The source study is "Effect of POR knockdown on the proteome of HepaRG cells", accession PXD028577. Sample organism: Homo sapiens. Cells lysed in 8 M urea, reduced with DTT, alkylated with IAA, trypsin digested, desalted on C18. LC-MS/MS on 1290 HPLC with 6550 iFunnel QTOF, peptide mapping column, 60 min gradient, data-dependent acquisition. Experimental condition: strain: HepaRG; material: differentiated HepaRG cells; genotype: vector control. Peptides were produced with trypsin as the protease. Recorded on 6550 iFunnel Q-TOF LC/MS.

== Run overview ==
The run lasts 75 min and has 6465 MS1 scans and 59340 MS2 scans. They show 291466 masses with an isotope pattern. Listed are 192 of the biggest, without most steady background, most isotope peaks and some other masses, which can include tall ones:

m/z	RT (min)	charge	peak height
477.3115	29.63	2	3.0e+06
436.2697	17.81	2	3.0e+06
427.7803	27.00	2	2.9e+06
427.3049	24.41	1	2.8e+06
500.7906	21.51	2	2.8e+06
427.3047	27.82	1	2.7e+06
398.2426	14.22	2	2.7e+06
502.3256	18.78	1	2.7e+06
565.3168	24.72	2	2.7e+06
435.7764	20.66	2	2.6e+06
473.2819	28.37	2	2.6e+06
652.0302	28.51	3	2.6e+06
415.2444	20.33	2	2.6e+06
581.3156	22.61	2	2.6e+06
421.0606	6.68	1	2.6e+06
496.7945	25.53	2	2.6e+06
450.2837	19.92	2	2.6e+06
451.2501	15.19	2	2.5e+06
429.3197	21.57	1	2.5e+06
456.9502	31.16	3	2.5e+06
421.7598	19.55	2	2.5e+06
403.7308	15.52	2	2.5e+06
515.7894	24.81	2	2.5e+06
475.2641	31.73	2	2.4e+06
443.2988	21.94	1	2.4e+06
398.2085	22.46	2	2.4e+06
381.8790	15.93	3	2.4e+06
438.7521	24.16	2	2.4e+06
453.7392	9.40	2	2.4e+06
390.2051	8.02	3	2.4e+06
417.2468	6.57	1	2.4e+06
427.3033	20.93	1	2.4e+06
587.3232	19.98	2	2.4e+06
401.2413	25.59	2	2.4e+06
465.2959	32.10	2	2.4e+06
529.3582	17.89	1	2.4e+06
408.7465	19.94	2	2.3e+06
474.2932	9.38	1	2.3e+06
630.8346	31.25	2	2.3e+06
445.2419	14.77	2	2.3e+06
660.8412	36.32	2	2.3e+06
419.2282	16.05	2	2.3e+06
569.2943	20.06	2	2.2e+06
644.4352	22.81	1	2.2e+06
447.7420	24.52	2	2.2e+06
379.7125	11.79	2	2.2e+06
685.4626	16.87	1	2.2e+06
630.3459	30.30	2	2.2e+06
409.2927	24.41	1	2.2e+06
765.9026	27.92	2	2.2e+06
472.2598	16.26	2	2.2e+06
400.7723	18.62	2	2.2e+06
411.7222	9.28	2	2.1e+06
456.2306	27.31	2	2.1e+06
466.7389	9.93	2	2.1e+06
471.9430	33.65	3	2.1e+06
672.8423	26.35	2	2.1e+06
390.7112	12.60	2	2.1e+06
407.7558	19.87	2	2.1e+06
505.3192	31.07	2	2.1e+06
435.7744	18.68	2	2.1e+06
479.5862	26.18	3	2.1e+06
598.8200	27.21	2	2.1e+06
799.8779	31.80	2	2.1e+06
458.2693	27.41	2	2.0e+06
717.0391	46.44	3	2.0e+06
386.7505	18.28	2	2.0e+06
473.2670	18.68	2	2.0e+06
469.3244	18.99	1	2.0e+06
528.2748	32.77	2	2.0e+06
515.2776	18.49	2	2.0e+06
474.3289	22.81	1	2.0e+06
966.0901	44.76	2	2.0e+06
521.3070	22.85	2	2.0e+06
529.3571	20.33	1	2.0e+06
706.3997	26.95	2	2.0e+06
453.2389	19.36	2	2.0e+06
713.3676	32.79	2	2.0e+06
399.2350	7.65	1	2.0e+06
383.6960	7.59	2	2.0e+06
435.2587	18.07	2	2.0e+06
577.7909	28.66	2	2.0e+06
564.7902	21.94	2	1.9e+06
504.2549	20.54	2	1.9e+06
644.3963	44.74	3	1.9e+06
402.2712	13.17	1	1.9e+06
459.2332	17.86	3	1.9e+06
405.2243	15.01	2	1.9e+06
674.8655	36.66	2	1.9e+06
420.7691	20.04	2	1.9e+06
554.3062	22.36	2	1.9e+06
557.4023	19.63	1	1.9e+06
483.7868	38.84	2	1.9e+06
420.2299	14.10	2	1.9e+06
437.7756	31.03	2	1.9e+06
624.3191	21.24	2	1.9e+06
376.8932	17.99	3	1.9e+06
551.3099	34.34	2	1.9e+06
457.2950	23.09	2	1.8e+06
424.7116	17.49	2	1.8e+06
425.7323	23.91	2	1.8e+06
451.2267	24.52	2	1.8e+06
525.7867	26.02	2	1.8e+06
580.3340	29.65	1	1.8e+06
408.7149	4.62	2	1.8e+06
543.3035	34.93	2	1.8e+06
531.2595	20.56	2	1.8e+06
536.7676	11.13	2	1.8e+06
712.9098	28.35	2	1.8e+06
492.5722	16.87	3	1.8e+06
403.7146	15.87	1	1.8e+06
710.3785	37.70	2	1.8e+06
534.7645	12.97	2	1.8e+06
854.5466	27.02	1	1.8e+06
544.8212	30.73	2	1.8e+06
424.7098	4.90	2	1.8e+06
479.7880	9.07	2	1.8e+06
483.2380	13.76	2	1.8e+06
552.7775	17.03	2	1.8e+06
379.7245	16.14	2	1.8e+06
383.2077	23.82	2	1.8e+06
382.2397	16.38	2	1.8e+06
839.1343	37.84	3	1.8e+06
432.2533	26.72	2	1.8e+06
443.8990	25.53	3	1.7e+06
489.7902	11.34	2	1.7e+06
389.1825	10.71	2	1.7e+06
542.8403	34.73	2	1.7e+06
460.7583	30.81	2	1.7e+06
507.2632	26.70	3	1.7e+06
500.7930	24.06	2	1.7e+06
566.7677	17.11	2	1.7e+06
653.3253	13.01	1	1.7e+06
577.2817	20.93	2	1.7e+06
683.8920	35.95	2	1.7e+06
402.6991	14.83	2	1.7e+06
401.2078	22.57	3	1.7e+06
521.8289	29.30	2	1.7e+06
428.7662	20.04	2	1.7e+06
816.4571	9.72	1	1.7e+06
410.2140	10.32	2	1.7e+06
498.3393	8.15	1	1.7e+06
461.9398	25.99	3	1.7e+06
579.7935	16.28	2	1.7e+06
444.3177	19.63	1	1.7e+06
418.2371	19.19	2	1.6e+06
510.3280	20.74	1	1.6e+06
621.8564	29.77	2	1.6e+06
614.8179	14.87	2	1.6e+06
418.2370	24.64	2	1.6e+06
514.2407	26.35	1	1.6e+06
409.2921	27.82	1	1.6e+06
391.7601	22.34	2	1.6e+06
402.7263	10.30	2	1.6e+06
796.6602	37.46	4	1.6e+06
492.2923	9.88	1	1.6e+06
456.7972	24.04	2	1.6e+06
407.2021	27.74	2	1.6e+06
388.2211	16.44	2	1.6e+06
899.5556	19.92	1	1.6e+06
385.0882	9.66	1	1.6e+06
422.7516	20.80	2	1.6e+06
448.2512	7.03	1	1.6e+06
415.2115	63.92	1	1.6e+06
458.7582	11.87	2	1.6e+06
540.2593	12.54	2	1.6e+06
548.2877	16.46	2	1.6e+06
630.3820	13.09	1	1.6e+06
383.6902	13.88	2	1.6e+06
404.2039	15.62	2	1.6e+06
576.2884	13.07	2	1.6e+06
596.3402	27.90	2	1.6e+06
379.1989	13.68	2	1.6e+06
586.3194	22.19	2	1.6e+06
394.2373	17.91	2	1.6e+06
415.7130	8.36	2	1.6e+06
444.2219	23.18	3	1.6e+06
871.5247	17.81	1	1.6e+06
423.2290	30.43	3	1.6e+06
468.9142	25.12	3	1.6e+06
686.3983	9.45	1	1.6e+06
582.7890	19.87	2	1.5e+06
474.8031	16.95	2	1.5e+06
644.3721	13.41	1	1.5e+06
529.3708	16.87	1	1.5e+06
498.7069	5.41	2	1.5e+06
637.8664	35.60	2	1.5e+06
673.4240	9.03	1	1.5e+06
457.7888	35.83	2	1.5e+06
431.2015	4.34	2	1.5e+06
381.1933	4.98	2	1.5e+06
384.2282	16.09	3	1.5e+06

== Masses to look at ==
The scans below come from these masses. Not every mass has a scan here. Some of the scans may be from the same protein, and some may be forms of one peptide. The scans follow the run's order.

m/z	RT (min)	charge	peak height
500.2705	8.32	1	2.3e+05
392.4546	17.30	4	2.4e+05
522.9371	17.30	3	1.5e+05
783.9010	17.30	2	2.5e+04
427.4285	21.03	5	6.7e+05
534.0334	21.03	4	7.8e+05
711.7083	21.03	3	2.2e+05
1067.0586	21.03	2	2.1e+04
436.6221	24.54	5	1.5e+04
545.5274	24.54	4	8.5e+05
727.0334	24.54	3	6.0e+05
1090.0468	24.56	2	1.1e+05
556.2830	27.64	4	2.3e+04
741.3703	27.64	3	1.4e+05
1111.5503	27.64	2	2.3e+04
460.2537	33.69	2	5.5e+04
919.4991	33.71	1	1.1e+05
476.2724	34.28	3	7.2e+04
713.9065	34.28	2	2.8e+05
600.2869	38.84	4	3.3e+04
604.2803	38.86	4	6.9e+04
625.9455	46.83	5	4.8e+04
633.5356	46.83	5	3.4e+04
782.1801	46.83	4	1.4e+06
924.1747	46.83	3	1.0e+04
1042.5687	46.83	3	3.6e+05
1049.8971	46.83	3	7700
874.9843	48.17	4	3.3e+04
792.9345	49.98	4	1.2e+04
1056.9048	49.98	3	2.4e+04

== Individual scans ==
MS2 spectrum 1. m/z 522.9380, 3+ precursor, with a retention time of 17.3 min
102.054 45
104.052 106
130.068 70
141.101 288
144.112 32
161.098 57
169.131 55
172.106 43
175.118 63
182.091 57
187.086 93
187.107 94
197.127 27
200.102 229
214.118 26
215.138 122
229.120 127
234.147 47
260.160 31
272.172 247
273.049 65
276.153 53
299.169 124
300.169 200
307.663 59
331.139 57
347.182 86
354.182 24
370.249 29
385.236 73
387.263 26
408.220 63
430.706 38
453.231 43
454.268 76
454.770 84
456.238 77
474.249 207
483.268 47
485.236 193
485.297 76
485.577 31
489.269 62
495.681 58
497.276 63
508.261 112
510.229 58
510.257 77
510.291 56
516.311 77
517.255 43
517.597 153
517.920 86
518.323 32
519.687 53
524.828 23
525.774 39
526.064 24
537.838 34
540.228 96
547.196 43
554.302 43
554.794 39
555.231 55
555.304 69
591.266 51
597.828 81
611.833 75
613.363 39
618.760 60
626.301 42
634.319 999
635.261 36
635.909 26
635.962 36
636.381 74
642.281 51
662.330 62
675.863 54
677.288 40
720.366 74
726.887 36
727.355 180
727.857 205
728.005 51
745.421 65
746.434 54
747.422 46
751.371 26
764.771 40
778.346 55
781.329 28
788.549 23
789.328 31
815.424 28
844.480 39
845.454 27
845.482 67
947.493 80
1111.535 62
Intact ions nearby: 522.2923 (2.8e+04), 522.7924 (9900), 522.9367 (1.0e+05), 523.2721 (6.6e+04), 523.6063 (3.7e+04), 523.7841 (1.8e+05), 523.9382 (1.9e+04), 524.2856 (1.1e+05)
Top hit: LWC(cam)NSHRPELVR
Confidence in the match: confident
Labelled peaks: imm E 102.054; y1 175.118; a2 272.172; b2 300.169; y6 2+ 385.236; y11 3+ 485.236; y8 2+ 497.276; y4 516.311; precursor-NH3 3+ 517.255; y9 2+ 554.302; y5 613.363; y10 2+ 634.319; y11 2+ 727.355; y11 2+ 13C 727.857

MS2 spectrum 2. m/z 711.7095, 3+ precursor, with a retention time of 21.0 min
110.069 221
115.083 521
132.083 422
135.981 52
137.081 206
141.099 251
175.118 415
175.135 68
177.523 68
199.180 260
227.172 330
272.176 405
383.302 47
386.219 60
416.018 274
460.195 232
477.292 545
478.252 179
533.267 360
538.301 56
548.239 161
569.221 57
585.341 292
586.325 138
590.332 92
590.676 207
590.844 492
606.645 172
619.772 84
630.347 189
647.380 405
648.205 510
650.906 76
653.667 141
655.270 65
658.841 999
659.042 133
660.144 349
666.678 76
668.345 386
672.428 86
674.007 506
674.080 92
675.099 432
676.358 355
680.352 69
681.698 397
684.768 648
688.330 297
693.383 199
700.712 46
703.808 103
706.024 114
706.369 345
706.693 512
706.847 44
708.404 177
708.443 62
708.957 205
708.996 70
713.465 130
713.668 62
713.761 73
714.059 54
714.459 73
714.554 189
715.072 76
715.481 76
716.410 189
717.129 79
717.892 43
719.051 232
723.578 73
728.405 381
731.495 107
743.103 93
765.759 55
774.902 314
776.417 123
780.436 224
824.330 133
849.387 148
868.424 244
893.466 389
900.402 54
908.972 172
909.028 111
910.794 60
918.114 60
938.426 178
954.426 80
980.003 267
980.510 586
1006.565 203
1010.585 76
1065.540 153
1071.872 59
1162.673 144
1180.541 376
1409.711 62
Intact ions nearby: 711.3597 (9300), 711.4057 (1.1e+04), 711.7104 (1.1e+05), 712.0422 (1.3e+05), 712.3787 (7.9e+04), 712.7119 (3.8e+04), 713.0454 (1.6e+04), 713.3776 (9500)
Top hit: LWC(cam)NSHRPELVRPALER
Confidence in the match: fairly confident
Labelled peaks: imm H 110.069; y1 175.118; a2 272.176; b3 460.195; y8 2+ 477.292; internal SHRP 478.252; y5 585.341; b11-NH3 2+ 688.330; precursor-NH3 3+ 706.024; y12-NH3 2+ 728.405; b12 2+ 774.902; y13 2+ 780.436; y15-NH3 2+ 908.972; b7 954.426; b16 2+ 980.003; b16 2+ 13C 980.510; y10-NH3 1162.673; b9 1180.541

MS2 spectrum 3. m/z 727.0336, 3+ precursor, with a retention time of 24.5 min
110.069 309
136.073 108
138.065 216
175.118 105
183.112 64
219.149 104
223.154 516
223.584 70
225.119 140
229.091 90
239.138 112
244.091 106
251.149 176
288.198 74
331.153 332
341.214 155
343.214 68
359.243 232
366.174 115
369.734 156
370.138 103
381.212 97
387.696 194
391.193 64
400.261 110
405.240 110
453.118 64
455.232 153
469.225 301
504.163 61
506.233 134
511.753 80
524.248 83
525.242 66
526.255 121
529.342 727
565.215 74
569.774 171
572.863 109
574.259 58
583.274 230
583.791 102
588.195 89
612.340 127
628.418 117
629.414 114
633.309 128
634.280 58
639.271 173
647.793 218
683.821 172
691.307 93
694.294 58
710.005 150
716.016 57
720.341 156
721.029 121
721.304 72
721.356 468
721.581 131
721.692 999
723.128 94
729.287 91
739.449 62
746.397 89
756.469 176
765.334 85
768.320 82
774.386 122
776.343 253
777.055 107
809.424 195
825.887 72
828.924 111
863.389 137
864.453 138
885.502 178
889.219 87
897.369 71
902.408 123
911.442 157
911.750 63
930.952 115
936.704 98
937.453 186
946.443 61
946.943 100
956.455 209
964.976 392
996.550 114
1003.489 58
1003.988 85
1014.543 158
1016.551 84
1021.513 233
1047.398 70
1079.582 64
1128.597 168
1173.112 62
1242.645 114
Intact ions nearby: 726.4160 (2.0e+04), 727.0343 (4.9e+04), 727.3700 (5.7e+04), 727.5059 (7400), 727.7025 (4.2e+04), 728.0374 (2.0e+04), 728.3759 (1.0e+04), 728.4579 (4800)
Top hit: HIDSAHLYNNEEQVGLAIR
Confidence in the match: confident
Labelled peaks: imm H 110.069; imm Y 136.073; y1 175.118; a2 223.154; internal NN 229.091; internal NE 244.091; b2 251.149; y2 288.198; b6 2+ 331.153; y3 359.243; b3 366.174; b7 2+ 387.696; internal LYN 391.193; b8 2+ 469.225; b5-H2O 506.233; b5 524.248; b9 2+ 526.255; y5 529.342; b10-H2O 2+ 574.259; b10 2+ 583.274; y6 628.418; b11-NH3 2+ 639.271; b11 2+ 647.793; precursor-H2O 3+ 721.029; precursor-NH3 3+ 721.356; precursor-NH3 3+ 13C 721.692; y7-NH3 739.449; y7 756.469; b7 774.386; b13 2+ 776.343; b14 2+ 825.887; y8 885.502; b16-NH3 2+ 902.408; b8 937.453; b17 2+ 946.443; b17 2+ 13C 946.943; y17-NH3 2+ 956.455; y17 2+ 964.976; y9-H2O 996.550; y9 1014.543; y18 2+ 1021.513; y10 1128.597; y11 1242.645

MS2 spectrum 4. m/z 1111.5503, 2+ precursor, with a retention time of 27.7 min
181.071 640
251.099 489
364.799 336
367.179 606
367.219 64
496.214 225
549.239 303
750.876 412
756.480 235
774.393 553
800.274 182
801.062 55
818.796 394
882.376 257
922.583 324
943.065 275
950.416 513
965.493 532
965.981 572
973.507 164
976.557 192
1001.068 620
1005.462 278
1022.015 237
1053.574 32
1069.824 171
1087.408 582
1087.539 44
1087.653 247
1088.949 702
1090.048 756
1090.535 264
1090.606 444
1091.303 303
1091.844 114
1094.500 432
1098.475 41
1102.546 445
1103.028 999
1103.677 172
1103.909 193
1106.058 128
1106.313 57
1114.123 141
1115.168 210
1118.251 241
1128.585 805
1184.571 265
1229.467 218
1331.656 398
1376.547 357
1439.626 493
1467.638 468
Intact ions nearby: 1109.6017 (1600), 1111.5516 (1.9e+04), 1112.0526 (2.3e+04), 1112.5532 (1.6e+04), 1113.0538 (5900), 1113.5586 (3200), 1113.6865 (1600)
Top hit: (carb)-HIDSAHLYNNEEQVGLAIR
Confidence in the match: doubtful
Labelled peaks: b1 181.071; b4 496.214; b5-H2O 549.239; y7 756.480; b9 1094.500; precursor-H2O 2+ 1102.546; precursor-NH3 2+ 1103.028; y10 1128.585

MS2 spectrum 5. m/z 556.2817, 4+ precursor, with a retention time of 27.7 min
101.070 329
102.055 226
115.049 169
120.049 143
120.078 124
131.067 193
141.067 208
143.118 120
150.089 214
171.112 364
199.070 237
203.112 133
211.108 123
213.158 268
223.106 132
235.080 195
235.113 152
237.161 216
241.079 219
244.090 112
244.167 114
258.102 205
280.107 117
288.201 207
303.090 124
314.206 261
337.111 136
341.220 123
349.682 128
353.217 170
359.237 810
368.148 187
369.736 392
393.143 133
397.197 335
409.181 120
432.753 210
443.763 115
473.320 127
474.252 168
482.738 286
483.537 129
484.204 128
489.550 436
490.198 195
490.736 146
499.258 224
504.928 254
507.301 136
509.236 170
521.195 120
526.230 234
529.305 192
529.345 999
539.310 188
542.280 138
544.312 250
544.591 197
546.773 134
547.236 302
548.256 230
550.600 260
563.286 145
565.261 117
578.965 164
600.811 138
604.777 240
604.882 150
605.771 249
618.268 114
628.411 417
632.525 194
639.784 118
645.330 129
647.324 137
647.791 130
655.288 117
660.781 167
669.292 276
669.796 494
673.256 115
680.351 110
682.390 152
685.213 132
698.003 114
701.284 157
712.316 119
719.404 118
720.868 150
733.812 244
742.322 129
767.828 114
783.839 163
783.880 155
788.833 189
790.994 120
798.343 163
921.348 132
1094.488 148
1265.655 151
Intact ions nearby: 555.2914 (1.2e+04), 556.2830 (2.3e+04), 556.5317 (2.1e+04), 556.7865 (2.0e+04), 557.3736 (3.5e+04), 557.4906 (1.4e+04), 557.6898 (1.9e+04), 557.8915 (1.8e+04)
Relative to scan 3, the neutral mass is about 43.02 Da heavier. Shared peaks include scan 3's y2, y3, y5 and y6. Moved by the same mass, divided by the ion's charge: scan 3's b8 2+ to 490.736, b10 2+ to 604.777, b11 2+ to 669.292.
Top hit: (carb)-HIDSAHLYNNEEQVGLAIR
Confidence in the match: fairly confident
Labelled peaks: imm Q 101.070; imm E 102.055; y2 288.201; y3 359.237; b3 409.181; b12 3+ 489.550; b8 2+ 490.736; internal YNNE 521.195; y5 529.345; b14 3+ 565.261; b10 2+ 604.777; y6 628.411; b11-NH3 2+ 660.781; b11 2+ 669.292; b12 2+ 733.812; b13-H2O 2+ 788.833; b9 1094.488

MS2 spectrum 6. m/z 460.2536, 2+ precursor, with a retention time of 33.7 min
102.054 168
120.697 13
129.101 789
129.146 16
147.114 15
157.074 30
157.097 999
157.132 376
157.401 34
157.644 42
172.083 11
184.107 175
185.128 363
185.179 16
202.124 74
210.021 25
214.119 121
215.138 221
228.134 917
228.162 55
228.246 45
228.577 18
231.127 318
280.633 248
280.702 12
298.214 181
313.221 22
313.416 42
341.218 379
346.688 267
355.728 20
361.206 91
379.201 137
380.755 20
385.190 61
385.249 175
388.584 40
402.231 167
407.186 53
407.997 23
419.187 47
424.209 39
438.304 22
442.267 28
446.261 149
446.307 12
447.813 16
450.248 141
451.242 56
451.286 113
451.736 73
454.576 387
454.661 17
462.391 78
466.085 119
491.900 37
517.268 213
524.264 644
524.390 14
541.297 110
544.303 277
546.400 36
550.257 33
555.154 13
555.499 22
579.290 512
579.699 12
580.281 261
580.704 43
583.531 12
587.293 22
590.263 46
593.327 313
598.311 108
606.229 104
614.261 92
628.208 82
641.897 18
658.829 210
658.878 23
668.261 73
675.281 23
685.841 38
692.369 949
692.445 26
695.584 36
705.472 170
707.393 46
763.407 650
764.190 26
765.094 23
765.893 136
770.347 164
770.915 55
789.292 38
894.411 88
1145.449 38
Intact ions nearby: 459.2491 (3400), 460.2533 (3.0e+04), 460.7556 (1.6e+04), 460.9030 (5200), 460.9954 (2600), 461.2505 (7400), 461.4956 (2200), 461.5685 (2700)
Top hit: (carb)-LAIEAGFR
Confidence in the match: fairly confident
Labelled peaks: imm E 102.054; a1 129.101; b1 157.097; internal AI-CO 157.132; internal AI 185.128; b2 228.134; a3 313.221; b3 341.218; y6 2+ 346.688; y3 379.201; y4 450.248; precursor-H2O 2+ 451.242; precursor-NH3 2+ 451.736; b5 541.297; y5 579.290; b6 598.311; y6 692.369; y7 763.407

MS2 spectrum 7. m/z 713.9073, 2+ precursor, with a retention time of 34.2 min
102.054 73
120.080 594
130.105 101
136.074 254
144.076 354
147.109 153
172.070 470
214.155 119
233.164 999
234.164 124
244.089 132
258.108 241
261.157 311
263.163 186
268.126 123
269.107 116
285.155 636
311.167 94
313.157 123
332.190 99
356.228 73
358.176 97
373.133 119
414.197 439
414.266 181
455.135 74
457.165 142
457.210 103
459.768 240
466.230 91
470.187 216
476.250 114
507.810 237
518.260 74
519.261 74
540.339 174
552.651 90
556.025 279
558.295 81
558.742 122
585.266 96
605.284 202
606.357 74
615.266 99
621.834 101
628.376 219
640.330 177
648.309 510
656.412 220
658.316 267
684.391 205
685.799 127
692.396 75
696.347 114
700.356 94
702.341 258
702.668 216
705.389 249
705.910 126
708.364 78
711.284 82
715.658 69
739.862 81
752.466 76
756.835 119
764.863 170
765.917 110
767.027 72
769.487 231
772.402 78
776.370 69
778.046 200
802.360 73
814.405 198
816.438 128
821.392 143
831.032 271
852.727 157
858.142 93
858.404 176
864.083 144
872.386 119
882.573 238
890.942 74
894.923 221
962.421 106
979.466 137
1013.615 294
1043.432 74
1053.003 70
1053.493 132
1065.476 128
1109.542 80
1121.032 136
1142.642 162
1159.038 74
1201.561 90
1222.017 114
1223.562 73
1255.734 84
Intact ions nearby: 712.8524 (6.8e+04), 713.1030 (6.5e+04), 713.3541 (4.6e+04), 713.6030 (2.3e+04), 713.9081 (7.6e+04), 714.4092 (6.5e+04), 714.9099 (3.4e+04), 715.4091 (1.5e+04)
Top hit: (carb)-QLEMILNKPGLK
Confidence in the match: fairly confident
Labelled peaks: imm E 102.054; a1 144.076; y1 147.109; b1 172.070; b2-NH3 268.126; b2 285.155; internal LNK 356.228; b3 414.197; y4 414.266; y11 2+ 628.376; y6 656.412; b5 658.316; precursor-NH3 2+ 705.389; y7-NH3 752.466; y7 769.487; y8 882.573; y9 1013.615; y10 1142.642; y11 1255.734

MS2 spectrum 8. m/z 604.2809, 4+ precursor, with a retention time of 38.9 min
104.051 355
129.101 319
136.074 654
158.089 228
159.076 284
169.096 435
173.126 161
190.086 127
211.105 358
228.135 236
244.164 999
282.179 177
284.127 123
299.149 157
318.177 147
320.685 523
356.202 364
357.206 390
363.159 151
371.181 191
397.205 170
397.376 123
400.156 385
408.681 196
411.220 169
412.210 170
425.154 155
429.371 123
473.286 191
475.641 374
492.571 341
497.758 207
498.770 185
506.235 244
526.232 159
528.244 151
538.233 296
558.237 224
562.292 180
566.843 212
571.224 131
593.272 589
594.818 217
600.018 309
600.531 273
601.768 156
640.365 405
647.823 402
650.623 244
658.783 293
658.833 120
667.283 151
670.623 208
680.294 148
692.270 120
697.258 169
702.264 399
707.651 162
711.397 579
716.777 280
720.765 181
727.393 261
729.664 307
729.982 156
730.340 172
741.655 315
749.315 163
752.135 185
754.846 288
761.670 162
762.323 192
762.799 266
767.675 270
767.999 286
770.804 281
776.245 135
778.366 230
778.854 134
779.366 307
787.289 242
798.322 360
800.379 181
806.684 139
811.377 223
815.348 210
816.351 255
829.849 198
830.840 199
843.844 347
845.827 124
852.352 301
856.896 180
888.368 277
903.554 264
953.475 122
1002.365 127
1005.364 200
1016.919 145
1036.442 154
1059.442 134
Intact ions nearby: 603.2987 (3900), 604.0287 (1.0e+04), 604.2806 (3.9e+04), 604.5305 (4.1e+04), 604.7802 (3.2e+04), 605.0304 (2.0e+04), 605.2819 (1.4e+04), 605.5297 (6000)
Top hit: LNDGHFM(ox)PVLGFGTYAPAEVPK with a calcium ion in place of two protons (+37.947 Da) (unlocalised)
Confidence in the match: doubtful
Labelled peaks: imm M 104.051; y1-H2O 129.101; imm Y 136.074; b2-NH3 211.105; b2 228.135; y2 244.164; internal LGF 318.177; y6 2+ 320.685; y7 2+ 356.202; internal PAEV 397.205; precursor-NH3 4+ 600.018; y6 640.365; y7 711.397; y20 3+ 729.664; y21 3+ 767.675; b15-NH3 2+ 843.844; b15 2+ 852.352; b19 2+ 1036.442

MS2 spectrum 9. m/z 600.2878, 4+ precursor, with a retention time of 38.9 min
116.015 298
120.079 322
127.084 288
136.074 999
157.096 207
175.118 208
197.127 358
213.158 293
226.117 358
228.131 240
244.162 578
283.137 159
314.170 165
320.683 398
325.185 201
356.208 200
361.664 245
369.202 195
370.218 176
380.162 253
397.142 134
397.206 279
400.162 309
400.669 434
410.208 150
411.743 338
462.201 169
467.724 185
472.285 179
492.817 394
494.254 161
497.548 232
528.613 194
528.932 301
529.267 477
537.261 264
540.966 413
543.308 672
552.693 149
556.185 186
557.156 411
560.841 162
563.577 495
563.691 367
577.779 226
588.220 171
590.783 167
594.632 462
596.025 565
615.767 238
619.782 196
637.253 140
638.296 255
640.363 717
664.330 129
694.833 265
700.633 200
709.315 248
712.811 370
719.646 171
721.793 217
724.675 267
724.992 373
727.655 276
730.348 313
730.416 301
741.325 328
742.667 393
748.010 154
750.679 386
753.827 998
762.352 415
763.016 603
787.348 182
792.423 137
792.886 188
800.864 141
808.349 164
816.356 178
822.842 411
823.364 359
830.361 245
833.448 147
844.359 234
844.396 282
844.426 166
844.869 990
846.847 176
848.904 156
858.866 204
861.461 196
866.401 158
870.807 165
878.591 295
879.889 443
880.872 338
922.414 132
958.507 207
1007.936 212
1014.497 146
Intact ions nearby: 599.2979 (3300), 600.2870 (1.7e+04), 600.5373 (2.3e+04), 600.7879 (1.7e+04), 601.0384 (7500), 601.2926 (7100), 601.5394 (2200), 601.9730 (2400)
Top hit: unknown

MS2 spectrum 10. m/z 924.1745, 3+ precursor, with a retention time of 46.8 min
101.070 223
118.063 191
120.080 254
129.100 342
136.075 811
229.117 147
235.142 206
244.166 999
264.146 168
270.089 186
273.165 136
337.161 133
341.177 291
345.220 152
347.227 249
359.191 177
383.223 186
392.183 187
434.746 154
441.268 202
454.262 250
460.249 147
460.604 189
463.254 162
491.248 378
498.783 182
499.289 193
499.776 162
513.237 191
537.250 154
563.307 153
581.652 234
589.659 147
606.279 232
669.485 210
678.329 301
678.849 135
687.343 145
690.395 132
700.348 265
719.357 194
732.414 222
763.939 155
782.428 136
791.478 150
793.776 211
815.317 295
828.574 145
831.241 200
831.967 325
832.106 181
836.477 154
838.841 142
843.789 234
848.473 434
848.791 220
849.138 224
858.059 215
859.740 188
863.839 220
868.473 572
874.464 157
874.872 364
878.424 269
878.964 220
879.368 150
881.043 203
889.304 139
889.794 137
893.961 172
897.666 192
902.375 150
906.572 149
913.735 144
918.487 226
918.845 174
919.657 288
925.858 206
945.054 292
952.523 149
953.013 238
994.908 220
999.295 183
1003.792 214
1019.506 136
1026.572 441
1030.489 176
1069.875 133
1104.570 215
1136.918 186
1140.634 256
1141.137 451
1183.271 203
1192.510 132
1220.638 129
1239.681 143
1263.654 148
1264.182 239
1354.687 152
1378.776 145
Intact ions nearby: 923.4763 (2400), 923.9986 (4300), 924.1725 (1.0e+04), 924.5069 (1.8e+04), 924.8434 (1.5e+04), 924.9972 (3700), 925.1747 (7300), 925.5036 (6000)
Top hit: LDYVDLYLIHFPVSVKPGEEVIPK
Confidence in the match: fairly confident
Labelled peaks: imm F 120.080; imm Y 136.075; b2 229.117; y2 244.166; b3 392.183; y8 2+ 434.746; a4 463.254; b4 491.248; y9 2+ 498.783; y9 2+ 13C 499.289; b5 606.279; b6 719.357; y21 3+ 793.776; y15 2+ 831.967; y8 868.473; b15-H2O 2+ 878.964; precursor-NH3 3+ 918.487; y17 2+ 945.054; y18 2+ 1026.572; y20 2+ 1140.634; y20 2+ 13C 1141.137; b22 2+ 1264.182; y13 1378.776

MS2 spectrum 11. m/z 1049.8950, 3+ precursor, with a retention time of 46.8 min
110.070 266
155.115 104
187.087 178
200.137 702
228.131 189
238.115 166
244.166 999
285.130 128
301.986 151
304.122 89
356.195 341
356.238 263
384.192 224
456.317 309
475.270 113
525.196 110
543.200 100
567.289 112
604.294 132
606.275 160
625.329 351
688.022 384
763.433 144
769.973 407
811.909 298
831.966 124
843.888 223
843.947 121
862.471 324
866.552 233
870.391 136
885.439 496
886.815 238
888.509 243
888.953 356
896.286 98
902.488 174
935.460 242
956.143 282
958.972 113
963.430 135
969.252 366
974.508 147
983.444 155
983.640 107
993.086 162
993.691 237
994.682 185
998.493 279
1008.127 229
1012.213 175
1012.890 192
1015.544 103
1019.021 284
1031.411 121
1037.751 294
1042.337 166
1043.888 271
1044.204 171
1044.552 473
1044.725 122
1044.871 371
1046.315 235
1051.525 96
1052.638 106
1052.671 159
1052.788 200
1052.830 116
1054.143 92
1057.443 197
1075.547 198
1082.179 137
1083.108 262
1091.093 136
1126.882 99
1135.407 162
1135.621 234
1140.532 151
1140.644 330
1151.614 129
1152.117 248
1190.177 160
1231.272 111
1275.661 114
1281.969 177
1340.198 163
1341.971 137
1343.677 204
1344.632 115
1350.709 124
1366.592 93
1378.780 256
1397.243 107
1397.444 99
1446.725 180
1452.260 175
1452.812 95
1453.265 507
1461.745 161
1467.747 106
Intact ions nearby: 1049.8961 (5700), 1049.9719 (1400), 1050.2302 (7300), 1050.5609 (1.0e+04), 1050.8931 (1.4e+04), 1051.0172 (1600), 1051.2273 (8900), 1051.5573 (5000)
Against scan 10, the neutral mass is about 377.16 Da heavier. The two peak together, so the shorter may have broken off the longer in the ion source. Shared peaks include that scan's y2, y13, y15 2+ and y20 2+. Moved by the same mass: scan 10's b2 to 606.275 (b5 here), b5 to 983.444 (b8 here).
Top hit: NLQLDYVDLYLIHFPVSVKPGEEVIPK with a sodium ion in place of a proton (+21.982 Da) (unlocalised)
Confidence in the match: fairly confident
Labelled peaks: imm H 110.070; a2 200.137; b2 228.131; y2 244.166; b3 356.195; y4 456.317; b5 606.275; y14 2+ 763.433; b13 2+ 811.909; y15 2+ 831.966; b14 2+ 885.439; y16 2+ 888.509; b16-H2O 2+ 974.508; b8 983.444; precursor-H2O 3+ 1043.888; precursor-NH3 3+ 1044.204; y19 2+ 1083.108; y20 2+ 1140.644; y21 2+ 1190.177; y23 2+ 1340.198; y13 1378.780; y25-NH3 2+ 1452.260; b12-H2O 1467.747

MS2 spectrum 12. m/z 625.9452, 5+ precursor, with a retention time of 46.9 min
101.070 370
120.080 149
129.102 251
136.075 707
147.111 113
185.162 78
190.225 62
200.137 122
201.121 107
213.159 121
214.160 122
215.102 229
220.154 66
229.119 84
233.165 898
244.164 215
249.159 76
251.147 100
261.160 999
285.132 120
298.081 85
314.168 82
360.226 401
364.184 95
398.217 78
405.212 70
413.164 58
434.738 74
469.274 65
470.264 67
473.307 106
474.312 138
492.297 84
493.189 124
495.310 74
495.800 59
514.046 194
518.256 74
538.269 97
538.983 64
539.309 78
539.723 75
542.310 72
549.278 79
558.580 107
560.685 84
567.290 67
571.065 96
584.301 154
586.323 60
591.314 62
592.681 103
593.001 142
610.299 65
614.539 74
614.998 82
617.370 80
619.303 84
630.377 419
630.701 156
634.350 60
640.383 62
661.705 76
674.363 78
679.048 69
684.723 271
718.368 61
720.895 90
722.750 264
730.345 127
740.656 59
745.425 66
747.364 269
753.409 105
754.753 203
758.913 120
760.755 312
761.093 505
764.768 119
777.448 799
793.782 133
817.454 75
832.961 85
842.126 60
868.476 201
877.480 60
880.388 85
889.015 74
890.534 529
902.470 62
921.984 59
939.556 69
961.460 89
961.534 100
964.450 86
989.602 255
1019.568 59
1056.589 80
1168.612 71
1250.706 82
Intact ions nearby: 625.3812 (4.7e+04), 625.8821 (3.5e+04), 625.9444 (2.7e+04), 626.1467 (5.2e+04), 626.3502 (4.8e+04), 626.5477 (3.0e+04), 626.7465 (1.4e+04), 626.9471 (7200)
Compared with scan 11, this peptide measures about 21.97 Da lighter. Shared peaks include scan 11's y2. Moved by the same mass: scan 11's b5 to 584.301, b8 to 961.460.
Top hit: NLQLDYVDLYLIHFPVSVKPGEEVIPK
Confidence in the match: fairly confident
Labelled peaks: imm Q 101.070; imm F 120.080; y1-H2O 129.102; imm Y 136.075; y1 147.111; a2 200.137; y2 244.164; internal IHF 398.217; internal PGEE 413.164; y8 2+ 434.738; b4 469.274; internal DYVD 493.189; y10-H2O 2+ 539.309; b5 584.301; y18 3+ 684.723; b6-NH3 730.345; b6 747.364; b19 3+ 753.409; y20 3+ 760.755; y20 3+ 13C 761.093; y21 3+ 793.782; y8 868.476; b8 961.460
Apparently also in the isolation window: LFVLFGAEILK [z=2] - b2 261.160; b3 360.226; b4 473.307; y6 630.377; y7 777.448; b8 877.480; y8 890.534; y9 989.602

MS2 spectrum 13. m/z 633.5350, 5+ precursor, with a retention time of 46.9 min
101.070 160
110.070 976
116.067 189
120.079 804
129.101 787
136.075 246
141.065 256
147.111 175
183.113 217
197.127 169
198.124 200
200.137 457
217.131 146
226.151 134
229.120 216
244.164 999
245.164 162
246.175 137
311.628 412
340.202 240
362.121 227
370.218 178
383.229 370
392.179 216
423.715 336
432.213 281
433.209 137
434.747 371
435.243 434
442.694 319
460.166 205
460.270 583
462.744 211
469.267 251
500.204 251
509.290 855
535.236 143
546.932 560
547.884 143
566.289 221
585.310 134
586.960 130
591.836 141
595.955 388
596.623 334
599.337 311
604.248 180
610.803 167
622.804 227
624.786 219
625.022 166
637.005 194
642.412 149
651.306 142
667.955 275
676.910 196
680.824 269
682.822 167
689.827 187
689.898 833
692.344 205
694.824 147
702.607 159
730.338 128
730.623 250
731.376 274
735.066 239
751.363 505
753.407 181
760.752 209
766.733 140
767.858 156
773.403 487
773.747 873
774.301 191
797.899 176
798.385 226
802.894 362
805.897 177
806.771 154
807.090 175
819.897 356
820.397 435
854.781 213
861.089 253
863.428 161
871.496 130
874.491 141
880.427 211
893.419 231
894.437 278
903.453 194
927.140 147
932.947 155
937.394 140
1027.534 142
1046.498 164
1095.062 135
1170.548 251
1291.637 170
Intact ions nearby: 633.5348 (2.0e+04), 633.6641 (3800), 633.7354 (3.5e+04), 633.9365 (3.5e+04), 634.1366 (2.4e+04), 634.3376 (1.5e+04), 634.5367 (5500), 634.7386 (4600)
Top hit: NLQLDYVDLYLIHFPVSVKPGEEVIPK + a potassium ion in place of a proton (+37.956 Da) (site open)
Confidence in the match: tentative
Labelled peaks: imm Q 101.070; imm H 110.070; imm F 120.079; y1-H2O 129.101; imm Y 136.075; y1 147.111; a2 200.137; y2 244.164; internal PVSV 383.229; internal DLY 392.179; y8 2+ 434.747; y13 3+ 460.270; b4 469.267; y14 3+ 509.290; y11 2+ 591.836; b5-H2O 604.248; y13 2+ 689.898; y7-H2O 753.407; y20 3+ 760.752; b13 2+ 819.897; b13 2+ 13C 820.397; b14 2+ 893.419; b23 3+ 903.453; b15-H2O 2+ 932.947

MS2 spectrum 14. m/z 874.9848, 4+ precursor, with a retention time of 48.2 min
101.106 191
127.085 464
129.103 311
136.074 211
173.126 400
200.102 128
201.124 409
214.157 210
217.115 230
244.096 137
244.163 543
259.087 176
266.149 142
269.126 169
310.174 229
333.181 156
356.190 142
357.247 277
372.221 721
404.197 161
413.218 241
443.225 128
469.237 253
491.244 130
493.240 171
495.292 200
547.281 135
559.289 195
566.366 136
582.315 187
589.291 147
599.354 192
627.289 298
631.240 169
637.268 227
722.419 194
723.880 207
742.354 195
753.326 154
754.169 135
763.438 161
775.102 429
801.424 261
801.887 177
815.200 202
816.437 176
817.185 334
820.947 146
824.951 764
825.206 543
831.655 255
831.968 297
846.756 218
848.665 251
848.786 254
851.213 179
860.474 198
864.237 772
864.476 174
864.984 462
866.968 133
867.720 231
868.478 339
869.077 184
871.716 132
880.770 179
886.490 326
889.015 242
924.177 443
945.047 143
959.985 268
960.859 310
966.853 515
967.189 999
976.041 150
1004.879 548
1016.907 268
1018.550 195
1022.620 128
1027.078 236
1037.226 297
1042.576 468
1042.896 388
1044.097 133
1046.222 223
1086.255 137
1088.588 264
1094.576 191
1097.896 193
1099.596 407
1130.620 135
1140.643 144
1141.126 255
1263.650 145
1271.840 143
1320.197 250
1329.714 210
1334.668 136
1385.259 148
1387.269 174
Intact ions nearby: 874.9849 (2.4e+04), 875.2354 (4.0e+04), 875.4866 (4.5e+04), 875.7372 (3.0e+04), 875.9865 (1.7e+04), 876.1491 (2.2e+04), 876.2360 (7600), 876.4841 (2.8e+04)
Top hit: SLK(carb)NLQLDYVDLYLIHFPVSVKPGEEVIPK
Confidence in the match: tentative
Labelled peaks: imm K 101.106; y1-H2O 129.103; imm Y 136.074; a2 173.126; b2 201.124; y2 244.163; y3 357.247; b3 372.221; b4-NH3 469.237; b5-NH3 582.315; b5 599.354; y19 3+ 722.419; y14 2+ 763.438; b20 3+ 801.424; y28 4+ 824.951; y28 4+ 13C 825.206; y15 2+ 831.968; y8 868.478; y23 3+ 886.490; y24 3+ 924.177; y17 2+ 945.047; y25 3+ 966.853; y25 3+ 13C 967.189; y27 3+ 1042.576; y28 3+ 1099.596; y20 2+ 1140.643; y23-H2O 2+ 1320.197

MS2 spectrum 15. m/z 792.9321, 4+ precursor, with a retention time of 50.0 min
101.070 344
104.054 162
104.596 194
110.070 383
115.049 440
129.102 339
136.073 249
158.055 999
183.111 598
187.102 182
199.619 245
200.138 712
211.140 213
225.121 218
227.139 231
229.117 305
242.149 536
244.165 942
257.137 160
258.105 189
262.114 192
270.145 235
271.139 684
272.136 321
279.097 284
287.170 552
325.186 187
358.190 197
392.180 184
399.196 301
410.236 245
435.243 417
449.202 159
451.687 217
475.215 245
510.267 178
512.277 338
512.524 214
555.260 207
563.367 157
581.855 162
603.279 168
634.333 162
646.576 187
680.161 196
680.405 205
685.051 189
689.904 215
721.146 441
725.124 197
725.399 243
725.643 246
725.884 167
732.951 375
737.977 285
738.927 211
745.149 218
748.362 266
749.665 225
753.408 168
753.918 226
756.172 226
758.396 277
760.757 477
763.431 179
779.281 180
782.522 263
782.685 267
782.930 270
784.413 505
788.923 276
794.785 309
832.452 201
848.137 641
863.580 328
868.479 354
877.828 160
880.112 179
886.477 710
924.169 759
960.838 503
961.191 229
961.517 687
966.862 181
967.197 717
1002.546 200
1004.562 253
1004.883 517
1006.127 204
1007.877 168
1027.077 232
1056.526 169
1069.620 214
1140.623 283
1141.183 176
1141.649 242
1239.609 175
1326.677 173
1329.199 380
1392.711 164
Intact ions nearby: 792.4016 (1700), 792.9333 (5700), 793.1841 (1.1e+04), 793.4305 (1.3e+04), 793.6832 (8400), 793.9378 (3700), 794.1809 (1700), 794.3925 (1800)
Top hit: (carb)-NLQLDYVDLYLIHFPVSVKPGEEVIPK
Confidence in the match: tentative
Labelled peaks: imm Q 101.070; imm H 110.070; y1-H2O 129.102; imm Y 136.073; b1 158.055; y2-NH3 227.139; y2 244.165; b2 271.139; internal LDY 392.180; b3 399.196; b4 512.277; y13 2+ 689.904; y25 4+ 725.399; y25 4+ 13C 725.643; y7-H2O 753.408; y20 3+ 760.757; y14 2+ 763.431; y22 3+ 848.137; y8 868.479; y23 3+ 886.477; y24 3+ 924.169; y25 3+ 966.862; y26 3+ 1004.562; y20 2+ 1140.623; y23 2+ 1329.199

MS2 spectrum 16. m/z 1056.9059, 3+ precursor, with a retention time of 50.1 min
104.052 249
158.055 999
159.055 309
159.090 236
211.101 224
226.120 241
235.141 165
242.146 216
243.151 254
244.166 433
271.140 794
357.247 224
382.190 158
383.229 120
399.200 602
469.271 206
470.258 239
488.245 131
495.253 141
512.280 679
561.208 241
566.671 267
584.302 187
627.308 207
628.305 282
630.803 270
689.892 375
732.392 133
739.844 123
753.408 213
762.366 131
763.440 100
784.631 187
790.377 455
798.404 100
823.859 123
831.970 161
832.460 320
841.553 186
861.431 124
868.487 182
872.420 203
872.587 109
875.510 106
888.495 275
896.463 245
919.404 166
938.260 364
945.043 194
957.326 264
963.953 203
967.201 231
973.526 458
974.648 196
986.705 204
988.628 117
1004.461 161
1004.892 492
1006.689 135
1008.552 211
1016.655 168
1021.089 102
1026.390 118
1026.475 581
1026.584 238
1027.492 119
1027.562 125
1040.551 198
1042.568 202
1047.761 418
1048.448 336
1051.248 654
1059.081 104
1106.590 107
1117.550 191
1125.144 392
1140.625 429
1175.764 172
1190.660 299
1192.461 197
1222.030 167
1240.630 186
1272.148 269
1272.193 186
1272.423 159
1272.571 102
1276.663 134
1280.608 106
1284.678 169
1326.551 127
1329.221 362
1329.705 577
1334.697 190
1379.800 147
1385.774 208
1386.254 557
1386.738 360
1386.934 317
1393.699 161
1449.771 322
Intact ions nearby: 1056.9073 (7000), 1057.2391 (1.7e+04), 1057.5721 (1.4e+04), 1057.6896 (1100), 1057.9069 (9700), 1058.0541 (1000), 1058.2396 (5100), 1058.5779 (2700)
Relative to scan 12, this peptide measures about 43.01 Da heavier. Shared peaks include that scan's y2 and y8. Moved by the same mass: scan 12's b4 to 512.280, b5 to 627.308, b6 to 790.377, b8 to 1004.461.
Top hit: (carb)-NLQLDYVDLYLIHFPVSVKPGEEVIPK
Confidence in the match: fairly confident
Labelled peaks: b1 158.055; y2 244.166; b2 271.140; y3 357.247; internal HFP 382.190; internal PVSV 383.229; b3 399.200; internal LQLD 470.258; b4-NH3 495.253; b4 512.280; b5 627.308; y13 2+ 689.892; y7-H2O 753.408; y14 2+ 763.440; b6 790.377; y15 2+ 831.970; y8 868.487; b7-NH3 872.420; y16 2+ 888.495; y17 2+ 945.043; b8 1004.461; y18 2+ 1026.584; precursor-NH3 3+ 1051.248; b9 1117.550; y20 2+ 1140.625; b20-H2O 2+ 1190.660; b10 1280.608; y23 2+ 1329.221; y24 2+ 1385.774; b11 1393.699; y25 2+ 1449.771

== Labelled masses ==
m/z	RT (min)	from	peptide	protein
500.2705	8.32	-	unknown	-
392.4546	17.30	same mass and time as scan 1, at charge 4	LWC(cam)NSHRPELVR	AKR1C1
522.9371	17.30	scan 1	LWC(cam)NSHRPELVR	AKR1C1
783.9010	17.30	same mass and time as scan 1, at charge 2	LWC(cam)NSHRPELVR	AKR1C1
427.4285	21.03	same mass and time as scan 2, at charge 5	LWC(cam)NSHRPELVRPALER	AKR1C1
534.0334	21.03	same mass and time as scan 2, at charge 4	LWC(cam)NSHRPELVRPALER	AKR1C1
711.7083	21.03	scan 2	LWC(cam)NSHRPELVRPALER	AKR1C1
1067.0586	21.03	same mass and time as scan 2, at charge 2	LWC(cam)NSHRPELVRPALER	AKR1C1
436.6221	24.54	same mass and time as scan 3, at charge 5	HIDSAHLYNNEEQVGLAIR	AKR1C1 (or a close relative)
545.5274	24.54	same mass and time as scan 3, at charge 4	HIDSAHLYNNEEQVGLAIR	AKR1C1 (or a close relative)
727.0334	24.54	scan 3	HIDSAHLYNNEEQVGLAIR	AKR1C1 (or a close relative)
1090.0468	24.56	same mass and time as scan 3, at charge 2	HIDSAHLYNNEEQVGLAIR	AKR1C1 (or a close relative)
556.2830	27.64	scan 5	(carb)-HIDSAHLYNNEEQVGLAIR	AKR1C1 (or a close relative)
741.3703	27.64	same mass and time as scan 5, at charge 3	(carb)-HIDSAHLYNNEEQVGLAIR	AKR1C1 (or a close relative)
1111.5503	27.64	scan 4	(carb)-HIDSAHLYNNEEQVGLAIR (only a guess)	AKR1C1 (or a close relative), if the peptide is right
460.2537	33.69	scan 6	(carb)-LAIEAGFR	AKR1C1 (or a close relative)
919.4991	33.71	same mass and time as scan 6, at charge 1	(carb)-LAIEAGFR	AKR1C1 (or a close relative)
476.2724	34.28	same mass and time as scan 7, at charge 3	(carb)-QLEMILNKPGLK	AKR1C1 (or a close relative)
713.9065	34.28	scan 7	(carb)-QLEMILNKPGLK	AKR1C1 (or a close relative)
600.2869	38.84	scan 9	unknown	-
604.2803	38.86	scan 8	LNDGHFM(ox)PVLGFGTYAPAEVPK and a calcium ion in place of two protons (+37.947 Da), position not fixed by the fragments (only a guess)	AKR1C1 (or a close relative), if the peptide is right
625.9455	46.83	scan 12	NLQLDYVDLYLIHFPVSVKPGEEVIPK	AKR1C1 (or a close relative)
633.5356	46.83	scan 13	NLQLDYVDLYLIHFPVSVKPGEEVIPK + a potassium ion in place of a proton (+37.956 Da) (site open) (only a guess)	AKR1C1 (or a close relative), if the peptide is right
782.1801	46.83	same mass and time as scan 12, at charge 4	NLQLDYVDLYLIHFPVSVKPGEEVIPK	AKR1C1 (or a close relative)
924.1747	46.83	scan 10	LDYVDLYLIHFPVSVKPGEEVIPK	AKR1C1 (or a close relative)
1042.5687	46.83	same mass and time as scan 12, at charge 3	NLQLDYVDLYLIHFPVSVKPGEEVIPK	AKR1C1 (or a close relative)
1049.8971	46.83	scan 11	NLQLDYVDLYLIHFPVSVKPGEEVIPK with a sodium ion in place of a proton (+21.982 Da); the site is not settled	AKR1C1 (or a close relative)
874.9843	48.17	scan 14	SLK(carb)NLQLDYVDLYLIHFPVSVKPGEEVIPK (only a guess)	AKR1C1 (or a close relative), if the peptide is right
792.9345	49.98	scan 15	(carb)-NLQLDYVDLYLIHFPVSVKPGEEVIPK (only a guess)	AKR1C1 (or a close relative), if the peptide is right
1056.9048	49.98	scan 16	(carb)-NLQLDYVDLYLIHFPVSVKPGEEVIPK	AKR1C1 (or a close relative)

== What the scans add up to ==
- Scans 1, 2, 3, 5, 6, 7, 10, 11, 12 and 16: 7 peptides of Aldo-keto reductase family 1 member C1 (AKR1C1, Q04828). These scans cover residues 40-66, 85-101, 105-131 and 172-183 of its 323 residues. 5 of the peptides could also come from a close relative. Scans 4, 8, 13, 14 and 15 may belong here too.